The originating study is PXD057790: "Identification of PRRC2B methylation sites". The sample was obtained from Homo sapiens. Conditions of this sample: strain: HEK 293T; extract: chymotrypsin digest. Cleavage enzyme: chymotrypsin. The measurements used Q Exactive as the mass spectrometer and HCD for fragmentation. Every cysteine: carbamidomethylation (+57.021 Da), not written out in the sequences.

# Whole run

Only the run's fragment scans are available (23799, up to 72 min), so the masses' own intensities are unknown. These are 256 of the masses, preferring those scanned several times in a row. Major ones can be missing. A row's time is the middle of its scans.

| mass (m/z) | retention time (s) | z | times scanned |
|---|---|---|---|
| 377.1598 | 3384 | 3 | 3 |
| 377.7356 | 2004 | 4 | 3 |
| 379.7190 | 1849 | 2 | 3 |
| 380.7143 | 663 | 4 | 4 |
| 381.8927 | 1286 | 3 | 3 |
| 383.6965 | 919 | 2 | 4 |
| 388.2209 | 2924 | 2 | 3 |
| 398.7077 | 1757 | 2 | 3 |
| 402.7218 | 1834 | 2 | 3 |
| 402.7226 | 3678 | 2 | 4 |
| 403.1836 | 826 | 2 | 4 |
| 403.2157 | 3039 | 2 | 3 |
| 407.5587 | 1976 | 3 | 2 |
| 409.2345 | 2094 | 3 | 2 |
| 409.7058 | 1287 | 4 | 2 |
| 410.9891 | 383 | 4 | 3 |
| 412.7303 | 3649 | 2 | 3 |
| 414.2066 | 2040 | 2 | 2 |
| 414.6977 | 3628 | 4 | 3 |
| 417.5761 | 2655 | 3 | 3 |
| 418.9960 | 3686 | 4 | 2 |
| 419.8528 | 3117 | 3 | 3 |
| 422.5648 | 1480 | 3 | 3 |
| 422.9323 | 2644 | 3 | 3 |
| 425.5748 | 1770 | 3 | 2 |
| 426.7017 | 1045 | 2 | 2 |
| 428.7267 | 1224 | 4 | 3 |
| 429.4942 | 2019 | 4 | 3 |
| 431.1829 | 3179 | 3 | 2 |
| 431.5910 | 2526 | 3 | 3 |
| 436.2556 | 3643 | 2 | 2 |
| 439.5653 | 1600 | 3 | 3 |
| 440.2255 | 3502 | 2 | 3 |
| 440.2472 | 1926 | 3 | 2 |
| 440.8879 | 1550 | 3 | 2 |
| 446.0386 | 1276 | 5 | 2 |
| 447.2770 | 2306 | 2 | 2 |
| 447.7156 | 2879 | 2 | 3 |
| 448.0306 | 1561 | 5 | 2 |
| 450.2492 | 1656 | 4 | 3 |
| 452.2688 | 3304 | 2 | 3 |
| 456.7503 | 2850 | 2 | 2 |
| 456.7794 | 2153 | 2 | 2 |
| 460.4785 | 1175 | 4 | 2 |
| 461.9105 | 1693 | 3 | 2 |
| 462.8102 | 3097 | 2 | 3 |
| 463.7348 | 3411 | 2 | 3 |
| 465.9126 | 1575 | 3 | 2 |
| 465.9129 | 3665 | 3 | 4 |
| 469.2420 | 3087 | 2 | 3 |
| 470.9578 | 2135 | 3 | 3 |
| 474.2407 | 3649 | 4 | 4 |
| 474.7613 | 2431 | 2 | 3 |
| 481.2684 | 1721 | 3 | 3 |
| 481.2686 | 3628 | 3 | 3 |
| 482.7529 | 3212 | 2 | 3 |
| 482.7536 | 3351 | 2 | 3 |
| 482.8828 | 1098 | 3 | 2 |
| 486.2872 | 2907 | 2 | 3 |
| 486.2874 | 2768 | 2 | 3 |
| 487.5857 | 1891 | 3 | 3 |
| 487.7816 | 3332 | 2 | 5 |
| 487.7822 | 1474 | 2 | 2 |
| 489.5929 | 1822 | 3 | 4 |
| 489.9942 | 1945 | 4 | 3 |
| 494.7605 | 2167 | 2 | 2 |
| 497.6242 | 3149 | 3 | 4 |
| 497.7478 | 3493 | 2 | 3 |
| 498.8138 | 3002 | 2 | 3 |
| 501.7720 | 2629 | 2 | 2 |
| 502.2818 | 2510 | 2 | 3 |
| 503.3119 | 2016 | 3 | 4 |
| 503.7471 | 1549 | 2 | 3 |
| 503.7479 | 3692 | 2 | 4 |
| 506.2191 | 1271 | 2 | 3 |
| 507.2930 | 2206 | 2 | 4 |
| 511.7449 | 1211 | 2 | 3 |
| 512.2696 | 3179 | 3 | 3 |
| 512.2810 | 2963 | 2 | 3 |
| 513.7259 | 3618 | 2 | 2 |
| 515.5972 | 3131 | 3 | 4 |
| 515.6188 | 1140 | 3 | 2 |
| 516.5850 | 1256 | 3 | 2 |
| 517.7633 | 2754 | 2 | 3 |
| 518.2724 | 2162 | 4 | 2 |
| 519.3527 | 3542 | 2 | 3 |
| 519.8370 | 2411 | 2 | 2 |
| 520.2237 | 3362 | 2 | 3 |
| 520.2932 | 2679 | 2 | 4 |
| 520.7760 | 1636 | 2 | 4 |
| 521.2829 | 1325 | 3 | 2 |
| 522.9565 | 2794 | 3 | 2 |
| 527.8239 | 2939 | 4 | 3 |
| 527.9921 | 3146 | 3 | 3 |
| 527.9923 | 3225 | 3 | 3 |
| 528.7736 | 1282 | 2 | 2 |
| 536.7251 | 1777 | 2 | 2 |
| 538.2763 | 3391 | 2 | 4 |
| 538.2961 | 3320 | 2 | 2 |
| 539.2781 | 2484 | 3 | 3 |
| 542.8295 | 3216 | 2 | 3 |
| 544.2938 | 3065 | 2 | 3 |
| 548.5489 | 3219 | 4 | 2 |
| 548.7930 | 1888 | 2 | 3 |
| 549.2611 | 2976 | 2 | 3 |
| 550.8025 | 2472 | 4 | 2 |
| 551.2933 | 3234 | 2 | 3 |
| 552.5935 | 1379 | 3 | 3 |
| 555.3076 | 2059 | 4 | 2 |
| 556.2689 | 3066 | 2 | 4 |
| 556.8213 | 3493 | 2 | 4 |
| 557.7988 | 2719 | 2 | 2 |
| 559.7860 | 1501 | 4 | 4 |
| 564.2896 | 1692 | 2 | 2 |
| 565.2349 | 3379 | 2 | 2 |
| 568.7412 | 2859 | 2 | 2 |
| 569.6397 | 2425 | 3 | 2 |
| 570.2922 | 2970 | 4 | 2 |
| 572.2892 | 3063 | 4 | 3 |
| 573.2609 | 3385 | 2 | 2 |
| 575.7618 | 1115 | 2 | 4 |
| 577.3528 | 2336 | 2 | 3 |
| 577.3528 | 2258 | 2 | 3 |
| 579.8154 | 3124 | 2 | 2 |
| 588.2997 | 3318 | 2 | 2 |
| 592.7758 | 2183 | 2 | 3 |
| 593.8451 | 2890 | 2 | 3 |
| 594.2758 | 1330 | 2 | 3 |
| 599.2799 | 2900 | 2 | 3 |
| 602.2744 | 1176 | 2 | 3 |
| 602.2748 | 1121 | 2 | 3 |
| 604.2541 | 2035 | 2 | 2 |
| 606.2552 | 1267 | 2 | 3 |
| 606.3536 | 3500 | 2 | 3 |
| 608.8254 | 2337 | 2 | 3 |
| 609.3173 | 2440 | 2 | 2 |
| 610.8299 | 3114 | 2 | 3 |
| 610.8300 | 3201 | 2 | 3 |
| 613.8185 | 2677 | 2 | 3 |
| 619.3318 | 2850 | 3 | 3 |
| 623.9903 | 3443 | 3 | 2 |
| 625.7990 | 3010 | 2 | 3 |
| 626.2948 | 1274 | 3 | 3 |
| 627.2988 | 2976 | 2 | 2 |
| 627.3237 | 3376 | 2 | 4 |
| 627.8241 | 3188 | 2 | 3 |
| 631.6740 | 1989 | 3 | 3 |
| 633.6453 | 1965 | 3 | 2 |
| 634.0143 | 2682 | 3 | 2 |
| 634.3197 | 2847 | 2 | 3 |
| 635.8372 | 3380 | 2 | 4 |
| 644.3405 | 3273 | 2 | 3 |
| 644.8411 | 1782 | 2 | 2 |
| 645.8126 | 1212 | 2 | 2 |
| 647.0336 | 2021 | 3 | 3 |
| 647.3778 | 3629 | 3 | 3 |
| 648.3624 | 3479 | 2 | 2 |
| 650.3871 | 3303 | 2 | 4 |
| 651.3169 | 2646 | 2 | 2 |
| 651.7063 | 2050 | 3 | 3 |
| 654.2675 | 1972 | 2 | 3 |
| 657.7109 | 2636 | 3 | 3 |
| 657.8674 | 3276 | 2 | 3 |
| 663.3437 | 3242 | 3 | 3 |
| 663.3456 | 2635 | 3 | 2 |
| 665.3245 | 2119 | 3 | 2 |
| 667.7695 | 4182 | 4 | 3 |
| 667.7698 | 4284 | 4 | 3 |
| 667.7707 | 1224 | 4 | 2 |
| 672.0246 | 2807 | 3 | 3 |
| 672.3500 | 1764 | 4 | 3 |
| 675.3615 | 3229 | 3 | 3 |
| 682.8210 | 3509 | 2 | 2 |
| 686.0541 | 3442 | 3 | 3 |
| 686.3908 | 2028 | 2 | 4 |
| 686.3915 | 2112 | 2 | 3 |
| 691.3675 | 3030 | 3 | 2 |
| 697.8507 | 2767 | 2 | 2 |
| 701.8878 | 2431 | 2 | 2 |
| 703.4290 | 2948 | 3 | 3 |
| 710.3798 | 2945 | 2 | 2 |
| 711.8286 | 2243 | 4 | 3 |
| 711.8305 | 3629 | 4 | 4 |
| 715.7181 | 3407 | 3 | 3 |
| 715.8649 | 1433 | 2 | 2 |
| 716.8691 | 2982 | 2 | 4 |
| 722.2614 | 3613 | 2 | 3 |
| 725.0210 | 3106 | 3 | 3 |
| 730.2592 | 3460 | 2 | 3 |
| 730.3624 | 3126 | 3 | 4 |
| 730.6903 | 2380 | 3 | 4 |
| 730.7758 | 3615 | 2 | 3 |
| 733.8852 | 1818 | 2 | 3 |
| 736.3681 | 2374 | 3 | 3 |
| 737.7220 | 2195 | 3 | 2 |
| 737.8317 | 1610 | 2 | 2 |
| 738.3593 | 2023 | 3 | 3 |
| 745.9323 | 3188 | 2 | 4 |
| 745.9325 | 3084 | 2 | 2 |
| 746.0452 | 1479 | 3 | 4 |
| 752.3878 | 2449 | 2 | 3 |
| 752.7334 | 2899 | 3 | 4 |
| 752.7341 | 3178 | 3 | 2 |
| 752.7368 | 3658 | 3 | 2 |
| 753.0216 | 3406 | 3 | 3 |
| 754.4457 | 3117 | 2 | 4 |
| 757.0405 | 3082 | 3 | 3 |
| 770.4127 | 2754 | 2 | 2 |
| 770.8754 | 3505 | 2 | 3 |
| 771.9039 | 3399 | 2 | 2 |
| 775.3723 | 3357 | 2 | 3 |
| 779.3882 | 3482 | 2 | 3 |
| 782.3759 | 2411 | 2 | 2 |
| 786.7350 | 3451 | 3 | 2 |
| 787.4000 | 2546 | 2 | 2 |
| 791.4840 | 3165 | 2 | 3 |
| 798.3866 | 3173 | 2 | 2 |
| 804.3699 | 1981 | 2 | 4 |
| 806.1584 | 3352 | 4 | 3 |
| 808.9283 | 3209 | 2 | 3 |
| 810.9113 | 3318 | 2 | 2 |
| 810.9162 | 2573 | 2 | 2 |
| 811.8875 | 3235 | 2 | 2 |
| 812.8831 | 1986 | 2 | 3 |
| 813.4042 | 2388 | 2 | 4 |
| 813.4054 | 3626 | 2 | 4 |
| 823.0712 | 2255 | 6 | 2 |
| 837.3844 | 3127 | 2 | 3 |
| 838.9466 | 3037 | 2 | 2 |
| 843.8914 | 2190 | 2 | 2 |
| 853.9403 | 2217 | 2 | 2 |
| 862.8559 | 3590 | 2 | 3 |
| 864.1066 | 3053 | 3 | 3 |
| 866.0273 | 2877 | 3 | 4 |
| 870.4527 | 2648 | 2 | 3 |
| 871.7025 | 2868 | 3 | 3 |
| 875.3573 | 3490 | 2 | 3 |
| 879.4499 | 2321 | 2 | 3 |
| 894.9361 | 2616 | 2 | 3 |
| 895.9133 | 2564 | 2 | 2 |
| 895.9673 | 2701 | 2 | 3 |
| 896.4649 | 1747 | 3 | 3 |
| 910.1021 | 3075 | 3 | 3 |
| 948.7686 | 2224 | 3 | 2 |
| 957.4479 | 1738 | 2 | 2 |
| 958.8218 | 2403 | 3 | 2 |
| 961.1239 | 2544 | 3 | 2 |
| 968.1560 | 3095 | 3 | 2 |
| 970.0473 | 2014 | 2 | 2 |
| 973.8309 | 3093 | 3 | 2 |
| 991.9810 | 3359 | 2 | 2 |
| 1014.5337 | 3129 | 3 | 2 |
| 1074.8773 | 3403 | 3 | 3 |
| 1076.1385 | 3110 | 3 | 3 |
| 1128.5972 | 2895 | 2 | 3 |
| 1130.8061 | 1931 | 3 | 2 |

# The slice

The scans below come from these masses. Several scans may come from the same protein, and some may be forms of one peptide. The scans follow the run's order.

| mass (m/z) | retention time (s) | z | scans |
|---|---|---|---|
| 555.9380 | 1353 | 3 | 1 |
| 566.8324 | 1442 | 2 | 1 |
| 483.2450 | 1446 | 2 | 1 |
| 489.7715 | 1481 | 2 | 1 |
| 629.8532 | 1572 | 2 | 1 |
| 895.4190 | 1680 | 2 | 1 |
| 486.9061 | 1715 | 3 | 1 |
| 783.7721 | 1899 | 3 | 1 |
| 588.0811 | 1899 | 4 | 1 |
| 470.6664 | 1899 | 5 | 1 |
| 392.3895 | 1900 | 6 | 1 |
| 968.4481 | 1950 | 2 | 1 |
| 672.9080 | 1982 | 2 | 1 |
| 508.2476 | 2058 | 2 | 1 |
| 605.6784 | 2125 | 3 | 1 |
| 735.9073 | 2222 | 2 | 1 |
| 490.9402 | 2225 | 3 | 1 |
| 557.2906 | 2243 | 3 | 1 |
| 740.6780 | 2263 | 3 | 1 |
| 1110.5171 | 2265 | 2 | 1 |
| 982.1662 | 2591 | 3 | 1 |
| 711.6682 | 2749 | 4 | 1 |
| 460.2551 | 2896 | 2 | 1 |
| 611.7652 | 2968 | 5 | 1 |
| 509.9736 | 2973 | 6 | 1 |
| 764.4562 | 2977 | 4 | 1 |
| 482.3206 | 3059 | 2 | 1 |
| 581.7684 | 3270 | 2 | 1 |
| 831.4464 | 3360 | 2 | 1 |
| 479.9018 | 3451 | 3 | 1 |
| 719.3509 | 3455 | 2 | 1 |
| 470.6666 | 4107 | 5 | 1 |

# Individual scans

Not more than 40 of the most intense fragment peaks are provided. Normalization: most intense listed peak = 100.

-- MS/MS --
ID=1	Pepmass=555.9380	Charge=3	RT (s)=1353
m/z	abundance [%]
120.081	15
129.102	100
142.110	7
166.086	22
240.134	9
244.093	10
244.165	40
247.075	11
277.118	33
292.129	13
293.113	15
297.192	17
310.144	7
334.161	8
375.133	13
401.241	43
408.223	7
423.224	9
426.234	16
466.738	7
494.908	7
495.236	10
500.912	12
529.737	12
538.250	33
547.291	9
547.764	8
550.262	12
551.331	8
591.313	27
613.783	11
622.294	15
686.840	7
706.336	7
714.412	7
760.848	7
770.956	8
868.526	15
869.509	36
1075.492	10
Ions assigned:
- y1, 166.086
- y3, 423.224
- y5, 591.313
- y6, 706.336
- b6++, 334.161
- b10, 1075.492
- b10++, 538.250
- b12++, 622.294
- y2-H2O, 277.118
- y14-NH3++, 760.848
- b2-NH3, 240.134
- b2-H2O++, 120.081
- b10-NH3++, 529.737
- b12-NH3++, 613.783
- prec-NH3+++, 550.262
- internal PAK, 297.192
- internal PAKE, 426.234
Top hit: KQDTHGVGHDPAKEF (90%)

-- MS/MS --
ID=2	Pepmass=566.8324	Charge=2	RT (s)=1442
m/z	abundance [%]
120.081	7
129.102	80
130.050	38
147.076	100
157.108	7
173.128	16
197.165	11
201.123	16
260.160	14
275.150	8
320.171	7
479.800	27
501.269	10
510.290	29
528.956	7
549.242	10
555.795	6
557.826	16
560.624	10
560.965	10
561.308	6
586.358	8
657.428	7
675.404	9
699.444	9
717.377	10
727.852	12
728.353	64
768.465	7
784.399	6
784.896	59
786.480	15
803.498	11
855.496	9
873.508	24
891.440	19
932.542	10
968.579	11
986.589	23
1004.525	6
Ions assigned:
- y1, 147.076
- y2, 260.160
- y6, 675.404
- y7, 803.498
- y8, 932.542
- y9++, 510.290
- b2, 201.123
- b5, 586.358
- b6, 699.444
- b7, 786.480
- b8, 873.508
- b9, 986.589
- y1-NH3, 130.050
- b7-H2O, 768.465
- b8-H2O, 855.496
- b9-H2O, 968.579
- a2, 173.128
- prec-H2O++, 557.826
Top hit: LSEKKISSIQ (99%)

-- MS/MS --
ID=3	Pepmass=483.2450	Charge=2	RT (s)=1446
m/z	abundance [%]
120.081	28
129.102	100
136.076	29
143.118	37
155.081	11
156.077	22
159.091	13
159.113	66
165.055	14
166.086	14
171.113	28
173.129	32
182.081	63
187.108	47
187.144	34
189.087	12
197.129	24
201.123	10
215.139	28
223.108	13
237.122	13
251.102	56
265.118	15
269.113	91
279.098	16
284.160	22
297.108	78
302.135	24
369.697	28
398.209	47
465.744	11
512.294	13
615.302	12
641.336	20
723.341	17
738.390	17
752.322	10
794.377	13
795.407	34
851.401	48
Ions assigned:
- y1, 182.081
- y6, 723.341
- y7, 794.377
- y8, 851.401
- b2, 171.113
- a2, 143.118
- imm Y, 136.076
Top hit: IGAGEQARY isolated at M+1 (90%)

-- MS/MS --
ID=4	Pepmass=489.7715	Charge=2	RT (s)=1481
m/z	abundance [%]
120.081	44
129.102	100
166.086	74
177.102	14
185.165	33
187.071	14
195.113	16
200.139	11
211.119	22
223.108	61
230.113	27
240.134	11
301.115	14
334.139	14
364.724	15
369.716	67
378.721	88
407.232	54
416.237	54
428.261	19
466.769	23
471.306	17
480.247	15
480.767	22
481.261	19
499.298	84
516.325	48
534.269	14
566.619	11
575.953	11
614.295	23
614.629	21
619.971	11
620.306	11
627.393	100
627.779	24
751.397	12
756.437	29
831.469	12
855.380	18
Ions assigned:
- y1, 166.086
- y2, 223.108
- y4, 480.247
- y7, 751.397
- b4, 428.261
- b5, 499.298
- b6, 627.393
- b7, 756.437
- b7++, 378.721
- b8++, 407.232
- y3-H2O, 334.139
- b2-NH3, 211.119
- b7-H2O++, 369.716
- a5, 471.306
- prec-H2O++, 480.767
- prec-NH3++, 481.261
- internal EG, 187.071
- internal AK, 200.139
- imm F, 120.081
Top hit: ARSIAKEGF (99%)

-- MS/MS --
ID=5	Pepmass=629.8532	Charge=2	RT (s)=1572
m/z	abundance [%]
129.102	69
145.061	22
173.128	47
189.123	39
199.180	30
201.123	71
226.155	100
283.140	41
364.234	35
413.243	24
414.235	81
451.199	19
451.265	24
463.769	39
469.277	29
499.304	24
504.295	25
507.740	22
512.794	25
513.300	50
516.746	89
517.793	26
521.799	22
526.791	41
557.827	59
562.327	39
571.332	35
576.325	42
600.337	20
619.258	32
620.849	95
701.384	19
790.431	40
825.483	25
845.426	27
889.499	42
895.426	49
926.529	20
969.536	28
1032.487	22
Ions assigned:
- y2, 189.123
- y8, 790.431
- y9, 889.499
- y11++, 557.827
- b2, 145.061
- b5, 469.277
- b10, 969.536
- b5-H2O, 451.265
- b11-H2O++, 526.791
- b12-H2O++, 576.325
- prec-H2O++, 620.849
Top hit: GSPKVTKDGVTVA (90%)

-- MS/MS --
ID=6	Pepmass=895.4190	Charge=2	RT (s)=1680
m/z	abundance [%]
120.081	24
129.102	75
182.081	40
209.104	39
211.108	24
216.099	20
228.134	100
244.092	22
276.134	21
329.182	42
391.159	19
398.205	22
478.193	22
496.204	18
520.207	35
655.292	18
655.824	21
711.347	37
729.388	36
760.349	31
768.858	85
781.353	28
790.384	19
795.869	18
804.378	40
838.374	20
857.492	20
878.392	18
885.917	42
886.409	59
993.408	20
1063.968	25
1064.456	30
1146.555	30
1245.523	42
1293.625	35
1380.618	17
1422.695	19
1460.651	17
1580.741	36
Ions assigned:
- y1, 182.081
- y4, 496.204
- y10, 1245.523
- y12, 1460.651
- y13++, 781.353
- y14++, 838.374
- b2, 228.134
- b3, 329.182
- b7, 729.388
- b8, 857.492
- b10, 1146.555
- b11, 1293.625
- b12++, 711.347
- b13++, 768.858
- b14++, 804.378
- y4-H2O, 478.193
- b2-NH3, 211.108
- b4-H2O, 398.205
- b13-NH3++, 760.349
- b14-NH3++, 795.869
- prec-H2O++, 885.917
- prec-NH3++, 886.409
- internal NT, 216.099
- internal QD, 244.092
- internal FQ, 276.134
- internal FQD, 391.159
- internal EFQD, 520.207
- imm F, 120.081
Top hit: INTSKGQKCEFQDAY isolated at M+1 (99%)

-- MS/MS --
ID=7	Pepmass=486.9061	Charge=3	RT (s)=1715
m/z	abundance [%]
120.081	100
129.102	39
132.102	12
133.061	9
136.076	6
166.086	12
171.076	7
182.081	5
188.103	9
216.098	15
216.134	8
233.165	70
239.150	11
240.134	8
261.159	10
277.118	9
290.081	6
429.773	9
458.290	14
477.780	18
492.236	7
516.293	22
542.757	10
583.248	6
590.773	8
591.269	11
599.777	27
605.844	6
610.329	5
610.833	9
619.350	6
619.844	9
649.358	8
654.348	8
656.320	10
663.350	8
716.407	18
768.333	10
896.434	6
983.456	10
Ions assigned:
- y1, 166.086
- y4, 583.248
- y6, 768.333
- y7, 896.434
- y8, 983.456
- y8++, 492.236
- y9++, 542.757
- y10++, 599.777
- y11++, 656.320
- b2, 261.159
- y2-H2O, 277.118
- y10-H2O++, 590.773
- y10-NH3++, 591.269
- a2, 233.165
- internal NT-CO, 188.103
- internal NT, 216.098
- internal SK, 216.134
- internal CE, 290.081
- imm F, 120.081
Top hit: FINTSKGQKCEF (99%)

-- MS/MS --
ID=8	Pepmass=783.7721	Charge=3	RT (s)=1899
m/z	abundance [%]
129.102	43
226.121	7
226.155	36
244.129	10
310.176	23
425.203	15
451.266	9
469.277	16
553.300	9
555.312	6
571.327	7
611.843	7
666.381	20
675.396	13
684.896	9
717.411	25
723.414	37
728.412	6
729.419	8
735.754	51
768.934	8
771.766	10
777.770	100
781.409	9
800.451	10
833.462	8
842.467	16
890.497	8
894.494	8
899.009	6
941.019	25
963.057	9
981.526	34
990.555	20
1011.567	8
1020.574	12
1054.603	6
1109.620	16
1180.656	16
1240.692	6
Ions assigned:
- y2, 310.176
- y3, 425.203
- y4, 553.300
- y5, 666.381
- y6, 781.409
- y7, 894.494
- y8, 981.526
- y9, 1109.620
- y9++, 555.312
- y10, 1180.656
- y14++, 768.934
- y16++, 890.497
- y17++, 941.019
- y18++, 990.555
- y19++, 1054.603
- y20+++, 735.754
- b5, 469.277
- b13, 1240.692
- b14++, 684.896
- b15++, 728.412
- b17++, 842.467
- b18++, 899.009
- b19++, 963.057
- b20++, 1020.574
- b5-H2O, 451.266
- b13-H2O++, 611.843
- b17-H2O++, 833.462
- b20-H2O++, 1011.567
- prec-H2O+++, 777.770
- internal PK, 226.155
- internal KD, 244.129
Top hit: GSPKVTKDGVTVAKSIDLKDKY (99%)

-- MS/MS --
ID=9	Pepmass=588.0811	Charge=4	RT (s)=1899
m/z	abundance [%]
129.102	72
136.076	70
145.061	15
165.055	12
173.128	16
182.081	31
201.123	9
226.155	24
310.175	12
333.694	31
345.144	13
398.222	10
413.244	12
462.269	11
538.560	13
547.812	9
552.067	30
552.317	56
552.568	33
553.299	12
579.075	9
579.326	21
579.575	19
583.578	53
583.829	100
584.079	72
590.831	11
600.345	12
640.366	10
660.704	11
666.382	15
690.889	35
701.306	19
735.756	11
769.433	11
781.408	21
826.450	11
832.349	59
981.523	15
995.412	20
Same neutral mass as scan 8, at another charge and at about the same time. The peaks in common include scan 8's y2, y4, y5, y6, y8 and y20+++.
Ions assigned:
- y1, 182.081
- y2, 310.175
- y4, 553.299
- y5, 666.382
- y5++, 333.694
- y6, 781.408
- y8, 981.523
- y10++, 590.831
- y11++, 640.366
- y12++, 690.889
- y15++, 826.450
- y18+++, 660.704
- y20+++, 735.756
- y20++++, 552.067
- b2, 145.061
- b6-H2O, 552.317
- b8-H2O++, 398.222
- prec-H2O++++, 583.578
- prec-NH3++++, 583.829
- internal VT-CO, 173.128
- internal VT, 201.123
- internal PK, 226.155
- imm Y, 136.076
- prec-NH3++++ isotope, 584.079
Top hit: GSPKVTKDGVTVAKSIDLKDKY (99%)

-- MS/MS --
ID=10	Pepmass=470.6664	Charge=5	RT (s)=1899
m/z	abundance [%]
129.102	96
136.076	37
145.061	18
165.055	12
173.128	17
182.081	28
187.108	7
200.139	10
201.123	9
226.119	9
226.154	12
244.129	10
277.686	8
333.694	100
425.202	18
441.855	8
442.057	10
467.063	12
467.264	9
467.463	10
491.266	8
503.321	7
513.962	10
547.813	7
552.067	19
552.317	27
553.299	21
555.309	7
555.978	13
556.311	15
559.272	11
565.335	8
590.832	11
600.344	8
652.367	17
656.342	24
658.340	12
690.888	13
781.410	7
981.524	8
The same neutral mass as scan 9, in a different charge state and at about the same time. Shared peaks include that scan's b2, y1, y4, y5++, y6, y8, y10++ and y12++.
Ions assigned:
- y1, 182.081
- y3, 425.202
- y4, 553.299
- y5++, 333.694
- y6, 781.410
- y8, 981.524
- y8++, 491.266
- y9++, 555.309
- y10++, 590.832
- y12++, 690.888
- y20^5, 441.855
- b2, 145.061
- b6-H2O, 552.317
- prec-H2O^5, 467.063
- prec-NH3^5, 467.264
- internal VT-CO, 173.128
- internal AK, 200.139
- internal VT, 201.123
- internal PK, 226.154
- internal KD, 244.129
- imm Y, 136.076
- y20^5 isotope, 442.057
- prec-NH3^5 isotope, 467.463
Top hit: GSPKVTKDGVTVAKSIDLKDKY (90%)
Looks chimeric with: VSEKDVTSAKALY (3+), giving b2 187.108, b5 559.272, y5 565.335, y6 652.367, b6 658.340

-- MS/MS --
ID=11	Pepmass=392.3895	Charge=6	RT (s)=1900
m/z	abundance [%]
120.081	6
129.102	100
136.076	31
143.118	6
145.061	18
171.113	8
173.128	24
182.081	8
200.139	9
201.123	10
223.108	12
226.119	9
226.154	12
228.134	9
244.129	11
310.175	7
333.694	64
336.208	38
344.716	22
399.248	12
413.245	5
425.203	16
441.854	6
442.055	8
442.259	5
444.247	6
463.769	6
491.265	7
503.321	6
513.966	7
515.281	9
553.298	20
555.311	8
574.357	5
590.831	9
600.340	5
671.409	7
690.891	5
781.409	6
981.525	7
Same neutral mass as scan 8, in a different charge state and at about the same time. Shared peaks include that scan's y2, y3, y4, y6, y8 and y9++.
Ions assigned:
- y1, 182.081
- y2, 310.175
- y3, 425.203
- y4, 553.298
- y5++, 333.694
- y6, 781.409
- y8, 981.525
- y8++, 491.265
- y9++, 555.311
- y10++, 590.831
- y12++, 690.891
- b2, 145.061
- internal VTKD, 444.247
- imm Y, 136.076
Top hit: GSPKVTKDGVTVAKSIDLKDKY (99%)

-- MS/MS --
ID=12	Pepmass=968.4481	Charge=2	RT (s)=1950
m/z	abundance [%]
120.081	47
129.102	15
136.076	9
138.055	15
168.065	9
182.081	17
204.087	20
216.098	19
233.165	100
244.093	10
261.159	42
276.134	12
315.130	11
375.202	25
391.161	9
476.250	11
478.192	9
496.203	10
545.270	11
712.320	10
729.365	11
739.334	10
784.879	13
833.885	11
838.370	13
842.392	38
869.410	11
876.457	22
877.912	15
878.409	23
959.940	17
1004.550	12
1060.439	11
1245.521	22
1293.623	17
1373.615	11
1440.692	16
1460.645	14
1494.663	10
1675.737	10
Relative to scan 7, this peptide measures about 477.19 Da heavier. The peaks in common include that scan's b2. Shifted by that mass, divided by the ion's charge: scan 7's y4 to 1060.439 (y8 here), y6 to 1245.521 (y10 here), y7 to 1373.615 (y11 here), y8 to 1460.645 (y12 here), y10++ to 838.370 (y14++ here).
Ions assigned:
- y1, 182.081
- y4, 496.203
- y8, 1060.439
- y10, 1245.521
- y11, 1373.615
- y12, 1460.645
- y14, 1675.737
- y14++, 838.370
- b2, 261.159
- b3, 375.202
- b4, 476.250
- b8, 876.457
- b9, 1004.550
- b11, 1293.623
- b12, 1440.692
- b13++, 784.879
- b14++, 842.392
- b15++, 877.912
- y4-H2O, 478.192
- b5-H2O, 545.270
- b14-NH3++, 833.885
- a2, 233.165
- prec-NH3++, 959.940
- internal NT, 216.098
- internal QD, 244.093
- internal FQ, 276.134
- internal QDA, 315.130
- internal FQD, 391.161
- imm F, 120.081
- imm Y, 136.076
- b15++ isotope, 878.409
Top hit: FINTSKGQKCEFQDAY (99%)

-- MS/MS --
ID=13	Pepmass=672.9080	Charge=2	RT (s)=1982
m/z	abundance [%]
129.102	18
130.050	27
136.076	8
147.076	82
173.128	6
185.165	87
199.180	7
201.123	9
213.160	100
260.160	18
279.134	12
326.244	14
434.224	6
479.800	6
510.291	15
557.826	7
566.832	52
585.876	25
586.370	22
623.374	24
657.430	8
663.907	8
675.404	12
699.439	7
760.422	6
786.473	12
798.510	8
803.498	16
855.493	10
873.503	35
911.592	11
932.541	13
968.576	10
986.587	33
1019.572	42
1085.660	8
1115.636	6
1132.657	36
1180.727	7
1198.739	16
Compared with scan 2, this peptide measures about 212.15 Da heavier. Recurring here: scan 2's y1, y2, y6, y7, y8 and y9++. Moved by the same mass: that scan's b5 to 798.510 (b7 here), b6 to 911.592 (b8 here), b8 to 1085.660 (b10 here), b9 to 1198.739 (b11 here).
Ions assigned:
- y1, 147.076
- y2, 260.160
- y4, 434.224
- y6, 675.404
- y7, 803.498
- y8, 932.541
- y9, 1019.572
- y9++, 510.291
- y10, 1132.657
- y10++, 566.832
- y11++, 623.374
- b2, 213.160
- b3, 326.244
- b7, 798.510
- b8, 911.592
- b10, 1085.660
- b11, 1198.739
- y1-NH3, 130.050
- y7-NH3, 786.473
- y10-NH3, 1115.636
- y10-H2O++, 557.826
- b11-H2O, 1180.727
- a2, 185.165
- prec-H2O++, 663.907
- internal LS-CO, 173.128
- internal LS, 201.123
Top hit: VLLSEKKISSIQ (99%)

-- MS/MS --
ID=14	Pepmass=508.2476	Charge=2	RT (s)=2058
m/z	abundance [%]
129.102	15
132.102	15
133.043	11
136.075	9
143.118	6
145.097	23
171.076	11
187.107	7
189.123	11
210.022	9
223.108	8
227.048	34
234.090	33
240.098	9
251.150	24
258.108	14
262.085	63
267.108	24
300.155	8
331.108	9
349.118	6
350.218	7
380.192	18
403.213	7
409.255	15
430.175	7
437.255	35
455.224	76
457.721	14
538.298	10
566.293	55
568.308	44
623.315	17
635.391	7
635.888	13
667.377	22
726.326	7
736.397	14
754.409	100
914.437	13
Ions assigned:
- y1, 132.102
- y2, 189.123
- y4, 455.224
- y5, 568.308
- y6, 667.377
- y7, 754.409
- y8, 914.437
- y8++, 457.721
- b2, 262.085
- b3, 349.118
- y3-H2O, 300.155
- y7-H2O, 736.397
- b3-H2O, 331.108
- b4-H2O, 430.175
- a2, 234.090
- internal SV, 187.107
- internal LH, 251.150
- internal HE, 267.108
- internal VLH, 350.218
- internal LHE, 380.192
- imm C(cam), 133.043
Top hit: TCSVLHEGL (99%)

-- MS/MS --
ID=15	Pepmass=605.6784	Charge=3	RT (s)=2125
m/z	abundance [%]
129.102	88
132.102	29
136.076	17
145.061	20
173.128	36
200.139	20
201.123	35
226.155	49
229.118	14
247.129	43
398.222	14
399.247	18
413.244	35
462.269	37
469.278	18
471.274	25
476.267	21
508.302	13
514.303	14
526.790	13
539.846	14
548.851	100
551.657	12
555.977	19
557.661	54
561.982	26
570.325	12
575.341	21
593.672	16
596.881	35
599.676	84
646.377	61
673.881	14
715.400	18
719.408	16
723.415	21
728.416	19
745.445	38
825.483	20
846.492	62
Compared with scan 8, the neutral mass is about 534.28 Da lighter. Shared peaks include scan 8's b5 and b15++. Moved by the same mass, divided by the ion's charge: that scan's y5 to 132.102 (y1 here), y6 to 247.129 (y2 here), y9 to 575.341 (y5 here), y10 to 646.377 (y6 here), y17++ to 673.881 (y13++ here).
Ions assigned:
- y1, 132.102
- y2, 247.129
- y5, 575.341
- y6, 646.377
- y7, 745.445
- y8, 846.492
- y13++, 673.881
- y14++, 723.415
- y16+++, 557.661
- b2, 145.061
- b5, 469.278
- b6, 570.325
- b15++, 728.416
- y2-H2O, 229.118
- b8-H2O++, 398.222
- b10-H2O++, 476.267
- b11-H2O++, 526.790
- b15-H2O++, 719.408
- prec-H2O+++, 599.676
- internal VT-CO, 173.128
- internal AK, 200.139
- internal VT, 201.123
- internal PK, 226.155
Top hit: GSPKVTKDGVTVAKSIDL (99%)

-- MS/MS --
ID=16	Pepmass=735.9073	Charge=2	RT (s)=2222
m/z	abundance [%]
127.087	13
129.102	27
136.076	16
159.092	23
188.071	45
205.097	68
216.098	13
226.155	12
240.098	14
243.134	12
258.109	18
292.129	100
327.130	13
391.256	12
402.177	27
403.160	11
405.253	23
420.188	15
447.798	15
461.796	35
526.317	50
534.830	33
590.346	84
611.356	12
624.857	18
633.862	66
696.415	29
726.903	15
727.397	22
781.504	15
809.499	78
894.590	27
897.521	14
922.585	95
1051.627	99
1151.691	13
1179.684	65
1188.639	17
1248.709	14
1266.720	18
Ions assigned:
- y1, 205.097
- y2, 292.129
- y3, 420.188
- y10, 1188.639
- b7, 696.415
- b8, 809.499
- b8++, 405.253
- b9, 922.585
- b9++, 461.796
- b10, 1051.627
- b10++, 526.317
- b11, 1179.684
- b11++, 590.346
- b12, 1266.720
- b12++, 633.862
- y3-H2O, 402.177
- y3-NH3, 403.160
- b12-H2O, 1248.709
- b12-H2O++, 624.857
- a2, 127.087
- a8, 781.504
- a9, 894.590
- a11, 1151.691
- prec-H2O++, 726.903
- prec-NH3++, 727.397
- internal QS, 216.098
- internal PK, 226.155
- internal EQ-H2O, 240.098
- internal IE, 243.134
- internal EQ, 258.109
- imm W, 159.092
Top hit: GPKGRTVIIEQSW (99%)

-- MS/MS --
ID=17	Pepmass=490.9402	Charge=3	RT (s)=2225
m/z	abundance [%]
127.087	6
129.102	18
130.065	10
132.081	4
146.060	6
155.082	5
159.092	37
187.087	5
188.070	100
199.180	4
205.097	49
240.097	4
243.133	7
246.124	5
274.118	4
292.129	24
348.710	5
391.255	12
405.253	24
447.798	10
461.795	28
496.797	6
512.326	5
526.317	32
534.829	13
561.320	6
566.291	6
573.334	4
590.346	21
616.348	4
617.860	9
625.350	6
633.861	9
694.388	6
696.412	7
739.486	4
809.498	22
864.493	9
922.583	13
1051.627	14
The same neutral mass as scan 16, in a different charge state and at about the same time. Shared peaks include scan 16's b9, b9++, b10, b10++, b11++, b12++, y1 and y2.
Ions assigned:
- y1, 205.097
- y2, 292.129
- b2, 155.082
- b7, 696.412
- b7++, 348.710
- b8, 809.498
- b8++, 405.253
- b9, 922.583
- b9++, 461.795
- b10, 1051.627
- b10++, 526.317
- b11++, 590.346
- b12++, 633.861
- y1-H2O, 187.087
- y2-H2O, 274.118
- b12-NH3++, 625.350
- a2, 127.087
- internal IE, 243.133
- imm W, 159.092
Top hit: GPKGRTVIIEQSW (99%)

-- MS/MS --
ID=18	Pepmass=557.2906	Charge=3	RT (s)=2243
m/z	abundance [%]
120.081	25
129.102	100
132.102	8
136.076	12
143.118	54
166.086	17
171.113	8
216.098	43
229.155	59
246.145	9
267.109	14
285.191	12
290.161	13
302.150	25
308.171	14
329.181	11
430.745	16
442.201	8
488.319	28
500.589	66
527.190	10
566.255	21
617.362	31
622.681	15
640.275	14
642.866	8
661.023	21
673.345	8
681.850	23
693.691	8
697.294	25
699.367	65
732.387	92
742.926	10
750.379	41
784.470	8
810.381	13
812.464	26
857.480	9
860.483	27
Ions assigned:
- y1, 132.102
- y4, 488.319
- y5, 617.362
- y6, 732.387
- y7, 860.483
- y7++, 430.745
- y11++, 681.850
- y12++, 750.379
- y12+++, 500.589
- b2, 171.113
- b3, 308.171
- b5, 566.255
- b6, 697.294
- b7, 810.381
- b3-H2O, 290.161
- a2, 143.118
- internal HE, 267.109
- internal HEEM, 527.190
Top hit: GIHEEMLKDEVRTL (99%)

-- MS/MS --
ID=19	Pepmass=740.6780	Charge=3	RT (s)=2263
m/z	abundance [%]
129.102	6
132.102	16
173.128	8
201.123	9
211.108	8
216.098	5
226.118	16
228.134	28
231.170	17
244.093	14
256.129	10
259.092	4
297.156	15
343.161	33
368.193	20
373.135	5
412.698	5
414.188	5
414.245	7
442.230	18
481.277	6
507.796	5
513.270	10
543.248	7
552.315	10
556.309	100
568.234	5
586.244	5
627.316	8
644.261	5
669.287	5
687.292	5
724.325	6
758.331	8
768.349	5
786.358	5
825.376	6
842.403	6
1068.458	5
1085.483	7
Ions assigned:
- y1, 132.102
- y2, 231.170
- b2, 228.134
- b3, 343.161
- b4, 442.230
- b5, 513.270
- b6, 627.316
- b8, 842.403
- b10, 1085.483
- b2-NH3, 211.108
- b7-NH3, 724.325
- b8-NH3, 825.376
- b10-NH3, 1068.458
- internal AGD, 244.093
- internal NEE, 373.135
Top hit: VQDVANNTNEEAGDGTTTATVL (90%)

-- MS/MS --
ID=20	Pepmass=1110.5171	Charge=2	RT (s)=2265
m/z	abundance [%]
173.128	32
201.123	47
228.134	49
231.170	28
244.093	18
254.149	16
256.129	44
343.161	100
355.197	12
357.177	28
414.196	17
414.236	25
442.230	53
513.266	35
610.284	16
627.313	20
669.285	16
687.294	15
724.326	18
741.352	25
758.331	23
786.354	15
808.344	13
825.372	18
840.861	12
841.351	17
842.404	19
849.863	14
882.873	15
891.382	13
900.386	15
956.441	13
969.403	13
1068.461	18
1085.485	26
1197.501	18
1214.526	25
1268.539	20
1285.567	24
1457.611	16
Same neutral mass as scan 19, at another charge and at about the same time. Recurring here: that scan's b2, b3, b4, b5, b6, b8, b10 and y2.
Ions assigned:
- y2, 231.170
- b2, 228.134
- b3, 343.161
- b4, 442.230
- b5, 513.266
- b6, 627.313
- b7, 741.352
- b8, 842.404
- b9, 956.441
- b10, 1085.485
- b11, 1214.526
- b12, 1285.567
- b14, 1457.611
- b6-NH3, 610.284
- b7-NH3, 724.326
- b8-NH3, 825.372
- b10-NH3, 1068.461
- b11-NH3, 1197.501
- b12-NH3, 1268.539
- a4, 414.236
- internal TV-CO, 173.128
- internal TV, 201.123
- internal QD, 244.093
- internal QDVA, 414.196
Top hit: VQDVANNTNEEAGDGTTTATVL (99%)

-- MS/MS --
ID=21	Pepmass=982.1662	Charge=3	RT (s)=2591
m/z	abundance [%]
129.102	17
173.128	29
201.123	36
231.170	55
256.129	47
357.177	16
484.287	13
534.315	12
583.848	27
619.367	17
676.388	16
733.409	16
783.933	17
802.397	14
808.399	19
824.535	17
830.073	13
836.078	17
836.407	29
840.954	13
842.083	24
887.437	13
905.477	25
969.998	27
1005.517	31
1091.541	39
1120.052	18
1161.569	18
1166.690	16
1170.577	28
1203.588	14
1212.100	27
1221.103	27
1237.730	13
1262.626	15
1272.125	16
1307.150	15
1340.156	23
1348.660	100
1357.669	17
Relative to scan 20, the neutral mass is about 724.46 Da heavier. Shared peaks include that scan's y2. Moved by the same mass: scan 20's b4 to 1166.690 (b11 here), b5 to 1237.730 (b12 here).
Ions assigned:
- y2, 231.170
- b5, 484.287
- b8, 824.535
- b10++, 534.315
- b11, 1166.690
- b11++, 583.848
- b12, 1237.730
- b12++, 619.367
- b13++, 676.388
- b14++, 733.409
- b15++, 783.933
- b16++, 840.954
- b17++, 905.477
- b18++, 969.998
- b19++, 1005.517
- b21++, 1091.541
- b22++, 1120.052
- b23++, 1170.577
- b24++, 1221.103
- b26++, 1307.150
- b27++, 1357.669
- b23-H2O++, 1161.569
- b24-H2O++, 1212.100
- b25-H2O++, 1262.626
- b27-H2O++, 1348.660
- internal TV-CO, 173.128
- internal TV, 201.123
Top hit: KNIGAKLVQDVANNTNEEAGDGTTTATVL (99%)

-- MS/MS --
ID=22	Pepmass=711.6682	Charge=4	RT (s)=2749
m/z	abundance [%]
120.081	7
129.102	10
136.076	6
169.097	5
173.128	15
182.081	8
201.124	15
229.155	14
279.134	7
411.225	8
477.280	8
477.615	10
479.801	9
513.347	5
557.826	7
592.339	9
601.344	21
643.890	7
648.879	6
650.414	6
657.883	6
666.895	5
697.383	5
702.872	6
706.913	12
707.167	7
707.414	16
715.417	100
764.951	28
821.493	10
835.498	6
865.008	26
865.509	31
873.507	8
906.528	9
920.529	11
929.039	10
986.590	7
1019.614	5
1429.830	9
Ions assigned:
- y2, 229.155
- y4, 513.347
- y5, 650.414
- y7, 835.498
- y8, 906.528
- y9, 1019.614
- y12++, 666.895
- y13, 1429.830
- y13++, 715.417
- y13+++, 477.280
- y14++, 764.951
- y15++, 821.493
- y16++, 865.008
- y17++, 929.039
- b2, 201.124
- b8, 873.507
- b9, 986.590
- b10++, 557.826
- b11++, 601.344
- b12++, 657.883
- b13++, 707.414
- y17-NH3++, 920.529
- b11-H2O++, 592.339
- b12-H2O++, 648.879
- a2, 173.128
- prec-H2O++++, 706.913
- prec-NH3++++, 707.167
- internal PA, 169.097
- internal PALE, 411.225
- y13+++ isotope, 477.615
- y16++ isotope, 865.509
Top hit: LSEKKISSIQSIVPALEIANAHRKPL isolated at M+1 (99%)

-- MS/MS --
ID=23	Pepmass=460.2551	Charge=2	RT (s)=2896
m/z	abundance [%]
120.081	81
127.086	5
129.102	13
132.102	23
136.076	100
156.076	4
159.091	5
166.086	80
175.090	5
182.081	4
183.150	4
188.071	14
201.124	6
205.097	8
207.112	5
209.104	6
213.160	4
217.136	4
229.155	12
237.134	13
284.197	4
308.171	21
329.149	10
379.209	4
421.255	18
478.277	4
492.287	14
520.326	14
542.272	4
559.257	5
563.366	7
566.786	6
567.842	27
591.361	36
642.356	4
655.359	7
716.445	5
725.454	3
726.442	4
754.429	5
Ions assigned:
- y1, 166.086
- y2, 329.149
- b2, 237.134
- b3, 308.171
- b4, 421.255
- b5, 520.326
- b6, 591.361
- b7, 754.429
- a6, 563.366
- internal HA, 209.104
- internal LV, 213.160
- internal ALV, 284.197
- imm F, 120.081
- imm Y, 136.076
Top hit: VHALVAYF (95%)

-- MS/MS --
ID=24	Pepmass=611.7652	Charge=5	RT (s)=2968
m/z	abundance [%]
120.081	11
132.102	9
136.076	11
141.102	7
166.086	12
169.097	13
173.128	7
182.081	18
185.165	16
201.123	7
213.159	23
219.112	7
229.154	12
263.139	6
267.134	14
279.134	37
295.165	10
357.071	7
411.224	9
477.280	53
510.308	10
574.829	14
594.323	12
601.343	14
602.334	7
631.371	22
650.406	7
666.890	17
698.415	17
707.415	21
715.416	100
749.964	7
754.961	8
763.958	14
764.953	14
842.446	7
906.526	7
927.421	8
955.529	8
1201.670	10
Ions assigned:
- y1, 132.102
- y2, 229.154
- y5, 650.406
- y8, 906.526
- y9++, 510.308
- y10++, 574.829
- y11++, 631.371
- y12++, 666.890
- y13++, 715.416
- y13+++, 477.280
- y14++, 764.953
- b2, 213.159
- b13++, 707.415
- b14++, 763.958
- b13-H2O++, 698.415
- b14-H2O++, 754.961
- a2, 185.165
- internal PA-CO, 141.102
- internal PA, 169.097
- internal LS-CO, 173.128
- internal LS, 201.123
- internal PALE, 411.224
Top hit: VLLSEKKISSIQSIVPALEIANAHRKPL (90%)

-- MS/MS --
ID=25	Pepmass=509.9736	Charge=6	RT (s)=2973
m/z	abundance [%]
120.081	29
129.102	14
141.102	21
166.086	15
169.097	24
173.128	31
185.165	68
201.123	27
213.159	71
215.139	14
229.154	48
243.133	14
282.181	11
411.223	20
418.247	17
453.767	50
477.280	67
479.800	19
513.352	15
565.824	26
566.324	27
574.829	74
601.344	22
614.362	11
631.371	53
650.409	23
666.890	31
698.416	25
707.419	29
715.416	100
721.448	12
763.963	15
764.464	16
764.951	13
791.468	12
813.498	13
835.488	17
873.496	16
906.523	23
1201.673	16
Same neutral mass as scan 24, in a different charge state and at about the same time. The peaks in common include scan 24's y5, y8, y10++, y11++, y12++, y13++, y13+++ and y14++.
Ions assigned:
- y2, 229.154
- y4, 513.352
- y5, 650.409
- y6, 721.448
- y7, 835.488
- y7++, 418.247
- y8, 906.523
- y8++, 453.767
- y10++, 574.829
- y11++, 631.371
- y12++, 666.890
- y13++, 715.416
- y13+++, 477.280
- y14++, 764.951
- b2, 213.159
- b13++, 707.419
- b14++, 763.963
- b15++, 813.498
- y10-H2O++, 565.824
- b13-H2O++, 698.416
- a2, 185.165
- internal PA-CO, 141.102
- internal PA, 169.097
- internal LS-CO, 173.128
- internal LS, 201.123
- internal LE-CO, 215.139
- internal LE, 243.133
- internal PAL, 282.181
- internal PALE, 411.223
- y10-H2O++ isotope, 566.324
- b14++ isotope, 764.464
Top hit: VLLSEKKISSIQSIVPALEIANAHRKPL (90%)

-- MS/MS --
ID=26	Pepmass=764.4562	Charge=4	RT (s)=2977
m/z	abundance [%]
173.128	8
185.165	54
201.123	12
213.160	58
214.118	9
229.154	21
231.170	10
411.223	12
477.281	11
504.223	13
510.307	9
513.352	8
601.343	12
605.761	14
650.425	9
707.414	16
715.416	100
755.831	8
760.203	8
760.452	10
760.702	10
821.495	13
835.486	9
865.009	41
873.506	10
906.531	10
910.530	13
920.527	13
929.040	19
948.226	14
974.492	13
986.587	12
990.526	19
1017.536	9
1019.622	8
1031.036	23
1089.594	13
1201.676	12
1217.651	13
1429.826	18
The same neutral mass as scan 25, in a different charge state and at about the same time. The peaks in common include scan 25's b2, b13++, y2, y4, y7, y8, y13++ and y13+++.
Ions assigned:
- y2, 229.154
- y4, 513.352
- y7, 835.486
- y8, 906.531
- y9, 1019.622
- y9++, 510.307
- y13, 1429.826
- y13++, 715.416
- y13+++, 477.281
- y15++, 821.495
- y16++, 865.009
- y17++, 929.040
- y25+++, 910.530
- y26+++, 948.226
- b2, 213.160
- b13++, 707.414
- y17-NH3++, 920.527
- a2, 185.165
- prec-NH3++++, 760.203
- internal LS-CO, 173.128
- internal LS, 201.123
- internal PALE, 411.223
- prec-NH3++++ isotope, 760.452
- prec-NH3++++ 2nd isotope, 760.702
Top hit: VLLSEKKISSIQSIVPALEIANAHRKPL (90%)

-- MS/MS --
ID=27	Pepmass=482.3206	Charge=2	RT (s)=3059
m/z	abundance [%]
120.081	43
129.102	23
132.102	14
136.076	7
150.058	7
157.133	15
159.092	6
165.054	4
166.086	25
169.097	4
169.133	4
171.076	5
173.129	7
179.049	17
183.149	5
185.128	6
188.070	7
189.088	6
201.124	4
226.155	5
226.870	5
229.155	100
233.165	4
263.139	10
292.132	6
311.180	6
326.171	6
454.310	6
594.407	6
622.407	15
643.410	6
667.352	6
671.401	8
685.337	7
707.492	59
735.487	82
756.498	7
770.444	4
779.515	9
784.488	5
Ions assigned:
- y1, 132.102
- y2, 229.155
- y7, 779.515
- b2, 185.128
- b4, 454.310
- b6, 622.407
- b7, 735.487
- a2, 157.133
- a6, 594.407
- a7, 707.492
- internal PA, 169.097
Top hit: ALLRPALPL (90%)

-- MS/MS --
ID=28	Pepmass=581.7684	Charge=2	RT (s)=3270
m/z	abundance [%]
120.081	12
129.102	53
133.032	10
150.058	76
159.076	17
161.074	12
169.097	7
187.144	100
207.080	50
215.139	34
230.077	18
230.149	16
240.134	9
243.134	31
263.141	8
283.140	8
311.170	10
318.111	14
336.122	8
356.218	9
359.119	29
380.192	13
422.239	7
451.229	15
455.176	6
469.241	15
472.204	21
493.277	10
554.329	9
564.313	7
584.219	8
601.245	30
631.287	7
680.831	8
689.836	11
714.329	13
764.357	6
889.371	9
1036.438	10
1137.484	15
Ions assigned:
- y1, 150.058
- y2, 207.080
- y3, 336.122
- b2, 230.077
- b3, 359.119
- b4, 472.204
- b5, 601.245
- b6, 714.329
- y3-H2O, 318.111
- b4-NH3, 455.176
- b5-NH3, 584.219
- internal LEI, 356.218
Top hit: NDELEIIEGM (99%)

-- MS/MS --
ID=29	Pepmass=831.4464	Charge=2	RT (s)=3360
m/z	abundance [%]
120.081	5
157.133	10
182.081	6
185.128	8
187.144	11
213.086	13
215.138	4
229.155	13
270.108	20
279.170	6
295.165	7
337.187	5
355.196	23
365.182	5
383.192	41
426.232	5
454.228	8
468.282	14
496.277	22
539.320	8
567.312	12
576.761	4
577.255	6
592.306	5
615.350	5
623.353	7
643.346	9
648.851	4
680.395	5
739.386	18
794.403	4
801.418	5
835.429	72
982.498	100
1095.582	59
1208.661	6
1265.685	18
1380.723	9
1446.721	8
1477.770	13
Ions assigned:
- y1, 182.081
- y2, 295.165
- y5, 623.353
- y7, 835.429
- y8, 982.498
- y9, 1095.582
- y10, 1208.661
- y11, 1265.685
- y12, 1380.723
- y13, 1477.770
- y13++, 739.386
- b2, 185.128
- b5, 454.228
- b6, 567.312
- b7, 680.395
- a2, 157.133
- a5, 426.232
- a6, 539.320
- internal TL-CO, 187.144
- internal PD, 213.086
- internal TL, 215.138
- internal PDG, 270.108
- internal PDGL, 383.192
- internal PDGLI, 496.277
- internal PDGLIF, 643.346
- imm F, 120.081
Top hit: LAPDGLIFPDRATLY (99%)

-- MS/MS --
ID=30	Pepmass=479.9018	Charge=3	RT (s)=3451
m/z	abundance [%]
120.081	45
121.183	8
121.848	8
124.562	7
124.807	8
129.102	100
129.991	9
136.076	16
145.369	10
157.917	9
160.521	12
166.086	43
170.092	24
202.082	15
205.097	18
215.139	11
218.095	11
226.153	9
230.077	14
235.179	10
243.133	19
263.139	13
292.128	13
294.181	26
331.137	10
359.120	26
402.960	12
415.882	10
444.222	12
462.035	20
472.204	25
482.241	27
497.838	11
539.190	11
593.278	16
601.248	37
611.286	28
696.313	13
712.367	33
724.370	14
Relative to scan 28, the neutral mass is about 275.16 Da heavier. Recurring here: that scan's b2, b3, b4 and b5. Shifted by that mass: scan 28's y2 to 482.241 (y4 here), y3 to 611.286 (y5 here).
Ions assigned:
- y1, 166.086
- y2, 294.181
- y4, 482.241
- y5, 611.286
- y6, 724.370
- b2, 230.077
- b3, 359.120
- b4, 472.204
- b5, 601.248
- y5-H2O, 593.278
- b6-H2O, 696.313
- a2, 202.082
- internal EL-CO, 215.139
- internal EL, 243.133
- imm F, 120.081
Top hit: NDELEIIEGMKF (99%)

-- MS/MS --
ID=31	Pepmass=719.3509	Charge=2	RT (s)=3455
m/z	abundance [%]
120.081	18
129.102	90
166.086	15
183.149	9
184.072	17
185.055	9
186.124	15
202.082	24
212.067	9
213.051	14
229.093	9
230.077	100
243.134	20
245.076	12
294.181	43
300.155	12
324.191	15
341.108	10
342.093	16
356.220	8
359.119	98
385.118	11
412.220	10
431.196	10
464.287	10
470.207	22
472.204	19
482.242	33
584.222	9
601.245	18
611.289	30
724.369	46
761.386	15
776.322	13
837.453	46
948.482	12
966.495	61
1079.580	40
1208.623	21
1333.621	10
The same neutral mass as scan 30, at another charge and at about the same time. Shared peaks include that scan's b3, b4, b5, y1, y2, y4, y5 and y6.
Ions assigned:
- y1, 166.086
- y2, 294.181
- y4, 482.242
- y5, 611.289
- y6, 724.369
- y7, 837.453
- y8, 966.495
- y9, 1079.580
- y10, 1208.623
- b2, 230.077
- b3, 359.119
- b4, 472.204
- b5, 601.245
- y8-H2O, 948.482
- b2-H2O, 212.067
- b2-NH3, 213.051
- b3-H2O, 341.108
- b3-NH3, 342.093
- b5-NH3, 584.222
- a2, 202.082
- internal EL, 243.134
- internal DE, 245.076
- internal IEG, 300.155
- internal LEI, 356.220
- internal IEGM, 431.196
- imm F, 120.081
Top hit: NDELEIIEGMKF (99%)

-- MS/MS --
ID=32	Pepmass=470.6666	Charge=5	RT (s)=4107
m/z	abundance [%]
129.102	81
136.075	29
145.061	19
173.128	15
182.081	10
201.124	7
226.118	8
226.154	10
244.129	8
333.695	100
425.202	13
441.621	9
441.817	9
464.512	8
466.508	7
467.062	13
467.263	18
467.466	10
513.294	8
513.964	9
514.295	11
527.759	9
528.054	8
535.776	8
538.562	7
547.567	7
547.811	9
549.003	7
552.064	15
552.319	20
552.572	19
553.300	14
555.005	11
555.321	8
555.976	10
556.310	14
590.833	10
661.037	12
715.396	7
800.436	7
Same precursor as scan 10, but 37 min later. The peaks in common include scan 10's b2, y1, y3, y4, y5++ and y10++.
Ions assigned:
- y1, 182.081
- y3, 425.202
- y4, 553.300
- y5++, 333.695
- y10++, 590.833
- b2, 145.061
- b6-H2O, 552.319
- prec-H2O^5, 467.062
- prec-NH3^5, 467.263
- internal VT-CO, 173.128
- internal VT, 201.124
- internal PK, 226.154
- internal KD, 244.129
- imm Y, 136.075
- prec-NH3^5 isotope, 467.466
Top hit: GSPKVTKDGVTVAKSIDLKDKY (90%)

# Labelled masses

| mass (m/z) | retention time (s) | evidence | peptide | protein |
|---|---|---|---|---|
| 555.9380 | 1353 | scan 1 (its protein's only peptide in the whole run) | KQDTHGVGHDPAKEF | GPATCH4 (rests on one peptide) |
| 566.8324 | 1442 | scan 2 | LSEKKISSIQ | HSPD1 |
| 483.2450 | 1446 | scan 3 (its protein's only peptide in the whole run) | IGAGEQARY isolated at M+1 | CHPF2 (rests on one peptide) |
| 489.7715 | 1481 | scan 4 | ARSIAKEGF | HSPD1 |
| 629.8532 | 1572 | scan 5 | GSPKVTKDGVTVA | HSPD1 |
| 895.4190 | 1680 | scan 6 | INTSKGQKCEFQDAY isolated at M+1 | HSPD1 |
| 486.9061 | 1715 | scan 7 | FINTSKGQKCEF | HSPD1 |
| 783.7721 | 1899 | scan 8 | GSPKVTKDGVTVAKSIDLKDKY | HSPD1 |
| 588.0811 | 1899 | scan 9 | GSPKVTKDGVTVAKSIDLKDKY | HSPD1 |
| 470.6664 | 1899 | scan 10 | GSPKVTKDGVTVAKSIDLKDKY | HSPD1 |
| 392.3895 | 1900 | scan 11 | GSPKVTKDGVTVAKSIDLKDKY | HSPD1 |
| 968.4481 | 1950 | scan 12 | FINTSKGQKCEFQDAY | HSPD1 |
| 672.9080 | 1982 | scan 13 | VLLSEKKISSIQ | HSPD1 |
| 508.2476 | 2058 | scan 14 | TCSVLHEGL | - |
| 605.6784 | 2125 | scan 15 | GSPKVTKDGVTVAKSIDL | HSPD1 |
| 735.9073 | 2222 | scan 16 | GPKGRTVIIEQSW | HSPD1 |
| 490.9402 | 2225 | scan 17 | GPKGRTVIIEQSW | HSPD1 |
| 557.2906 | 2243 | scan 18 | GIHEEMLKDEVRTL | PRMT1 (or a close relative) |
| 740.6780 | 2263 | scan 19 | VQDVANNTNEEAGDGTTTATVL | HSPD1 |
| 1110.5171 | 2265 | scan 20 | VQDVANNTNEEAGDGTTTATVL | HSPD1 |
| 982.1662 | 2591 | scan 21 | KNIGAKLVQDVANNTNEEAGDGTTTATVL | HSPD1 |
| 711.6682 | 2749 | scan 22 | LSEKKISSIQSIVPALEIANAHRKPL isolated at M+1 | HSPD1 |
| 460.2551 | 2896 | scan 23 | VHALVAYF | PRMT1 |
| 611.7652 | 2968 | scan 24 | VLLSEKKISSIQSIVPALEIANAHRKPL | HSPD1 |
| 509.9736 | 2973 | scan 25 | VLLSEKKISSIQSIVPALEIANAHRKPL | HSPD1 |
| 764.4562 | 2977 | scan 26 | VLLSEKKISSIQSIVPALEIANAHRKPL | HSPD1 |
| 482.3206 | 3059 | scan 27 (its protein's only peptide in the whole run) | ALLRPALPL | CHPF2 (rests on one peptide) |
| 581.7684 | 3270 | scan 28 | NDELEIIEGM | HSPD1 |
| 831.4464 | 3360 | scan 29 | LAPDGLIFPDRATLY | PRMT1 |
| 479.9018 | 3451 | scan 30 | NDELEIIEGMKF | HSPD1 |
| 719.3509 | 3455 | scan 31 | NDELEIIEGMKF | HSPD1 |
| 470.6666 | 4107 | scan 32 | GSPKVTKDGVTVAKSIDLKDKY | HSPD1 |

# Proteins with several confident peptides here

- Scans 2, 4, 5, 6, 7, 8, 9, 10, 11, 12, 13, 15, 16, 17, 19, 20, 21, 22, 24, 25, 26, 28, 30, 31 and 32: 16 peptides of 60 kDa heat shock protein, mitochondrial (HSPD1, P10809). These scans cover residues 56-128, 208-219 and 228-271 of its 573 residues.
- Scans 3 and 27: 2 peptides of Chondroitin sulfate glucuronyltransferase (CHPF2, Q9P2E5). These scans cover residues 8-16 and 214-222 of its 772 residues.
- Scans 18, 23 and 29: 3 peptides of Protein arginine N-methyltransferase 1 (PRMT1, Q99873). These scans cover residues 61-74, 185-199 and 281-288 of its 371 residues. 1 of the peptides could also come from a close relative.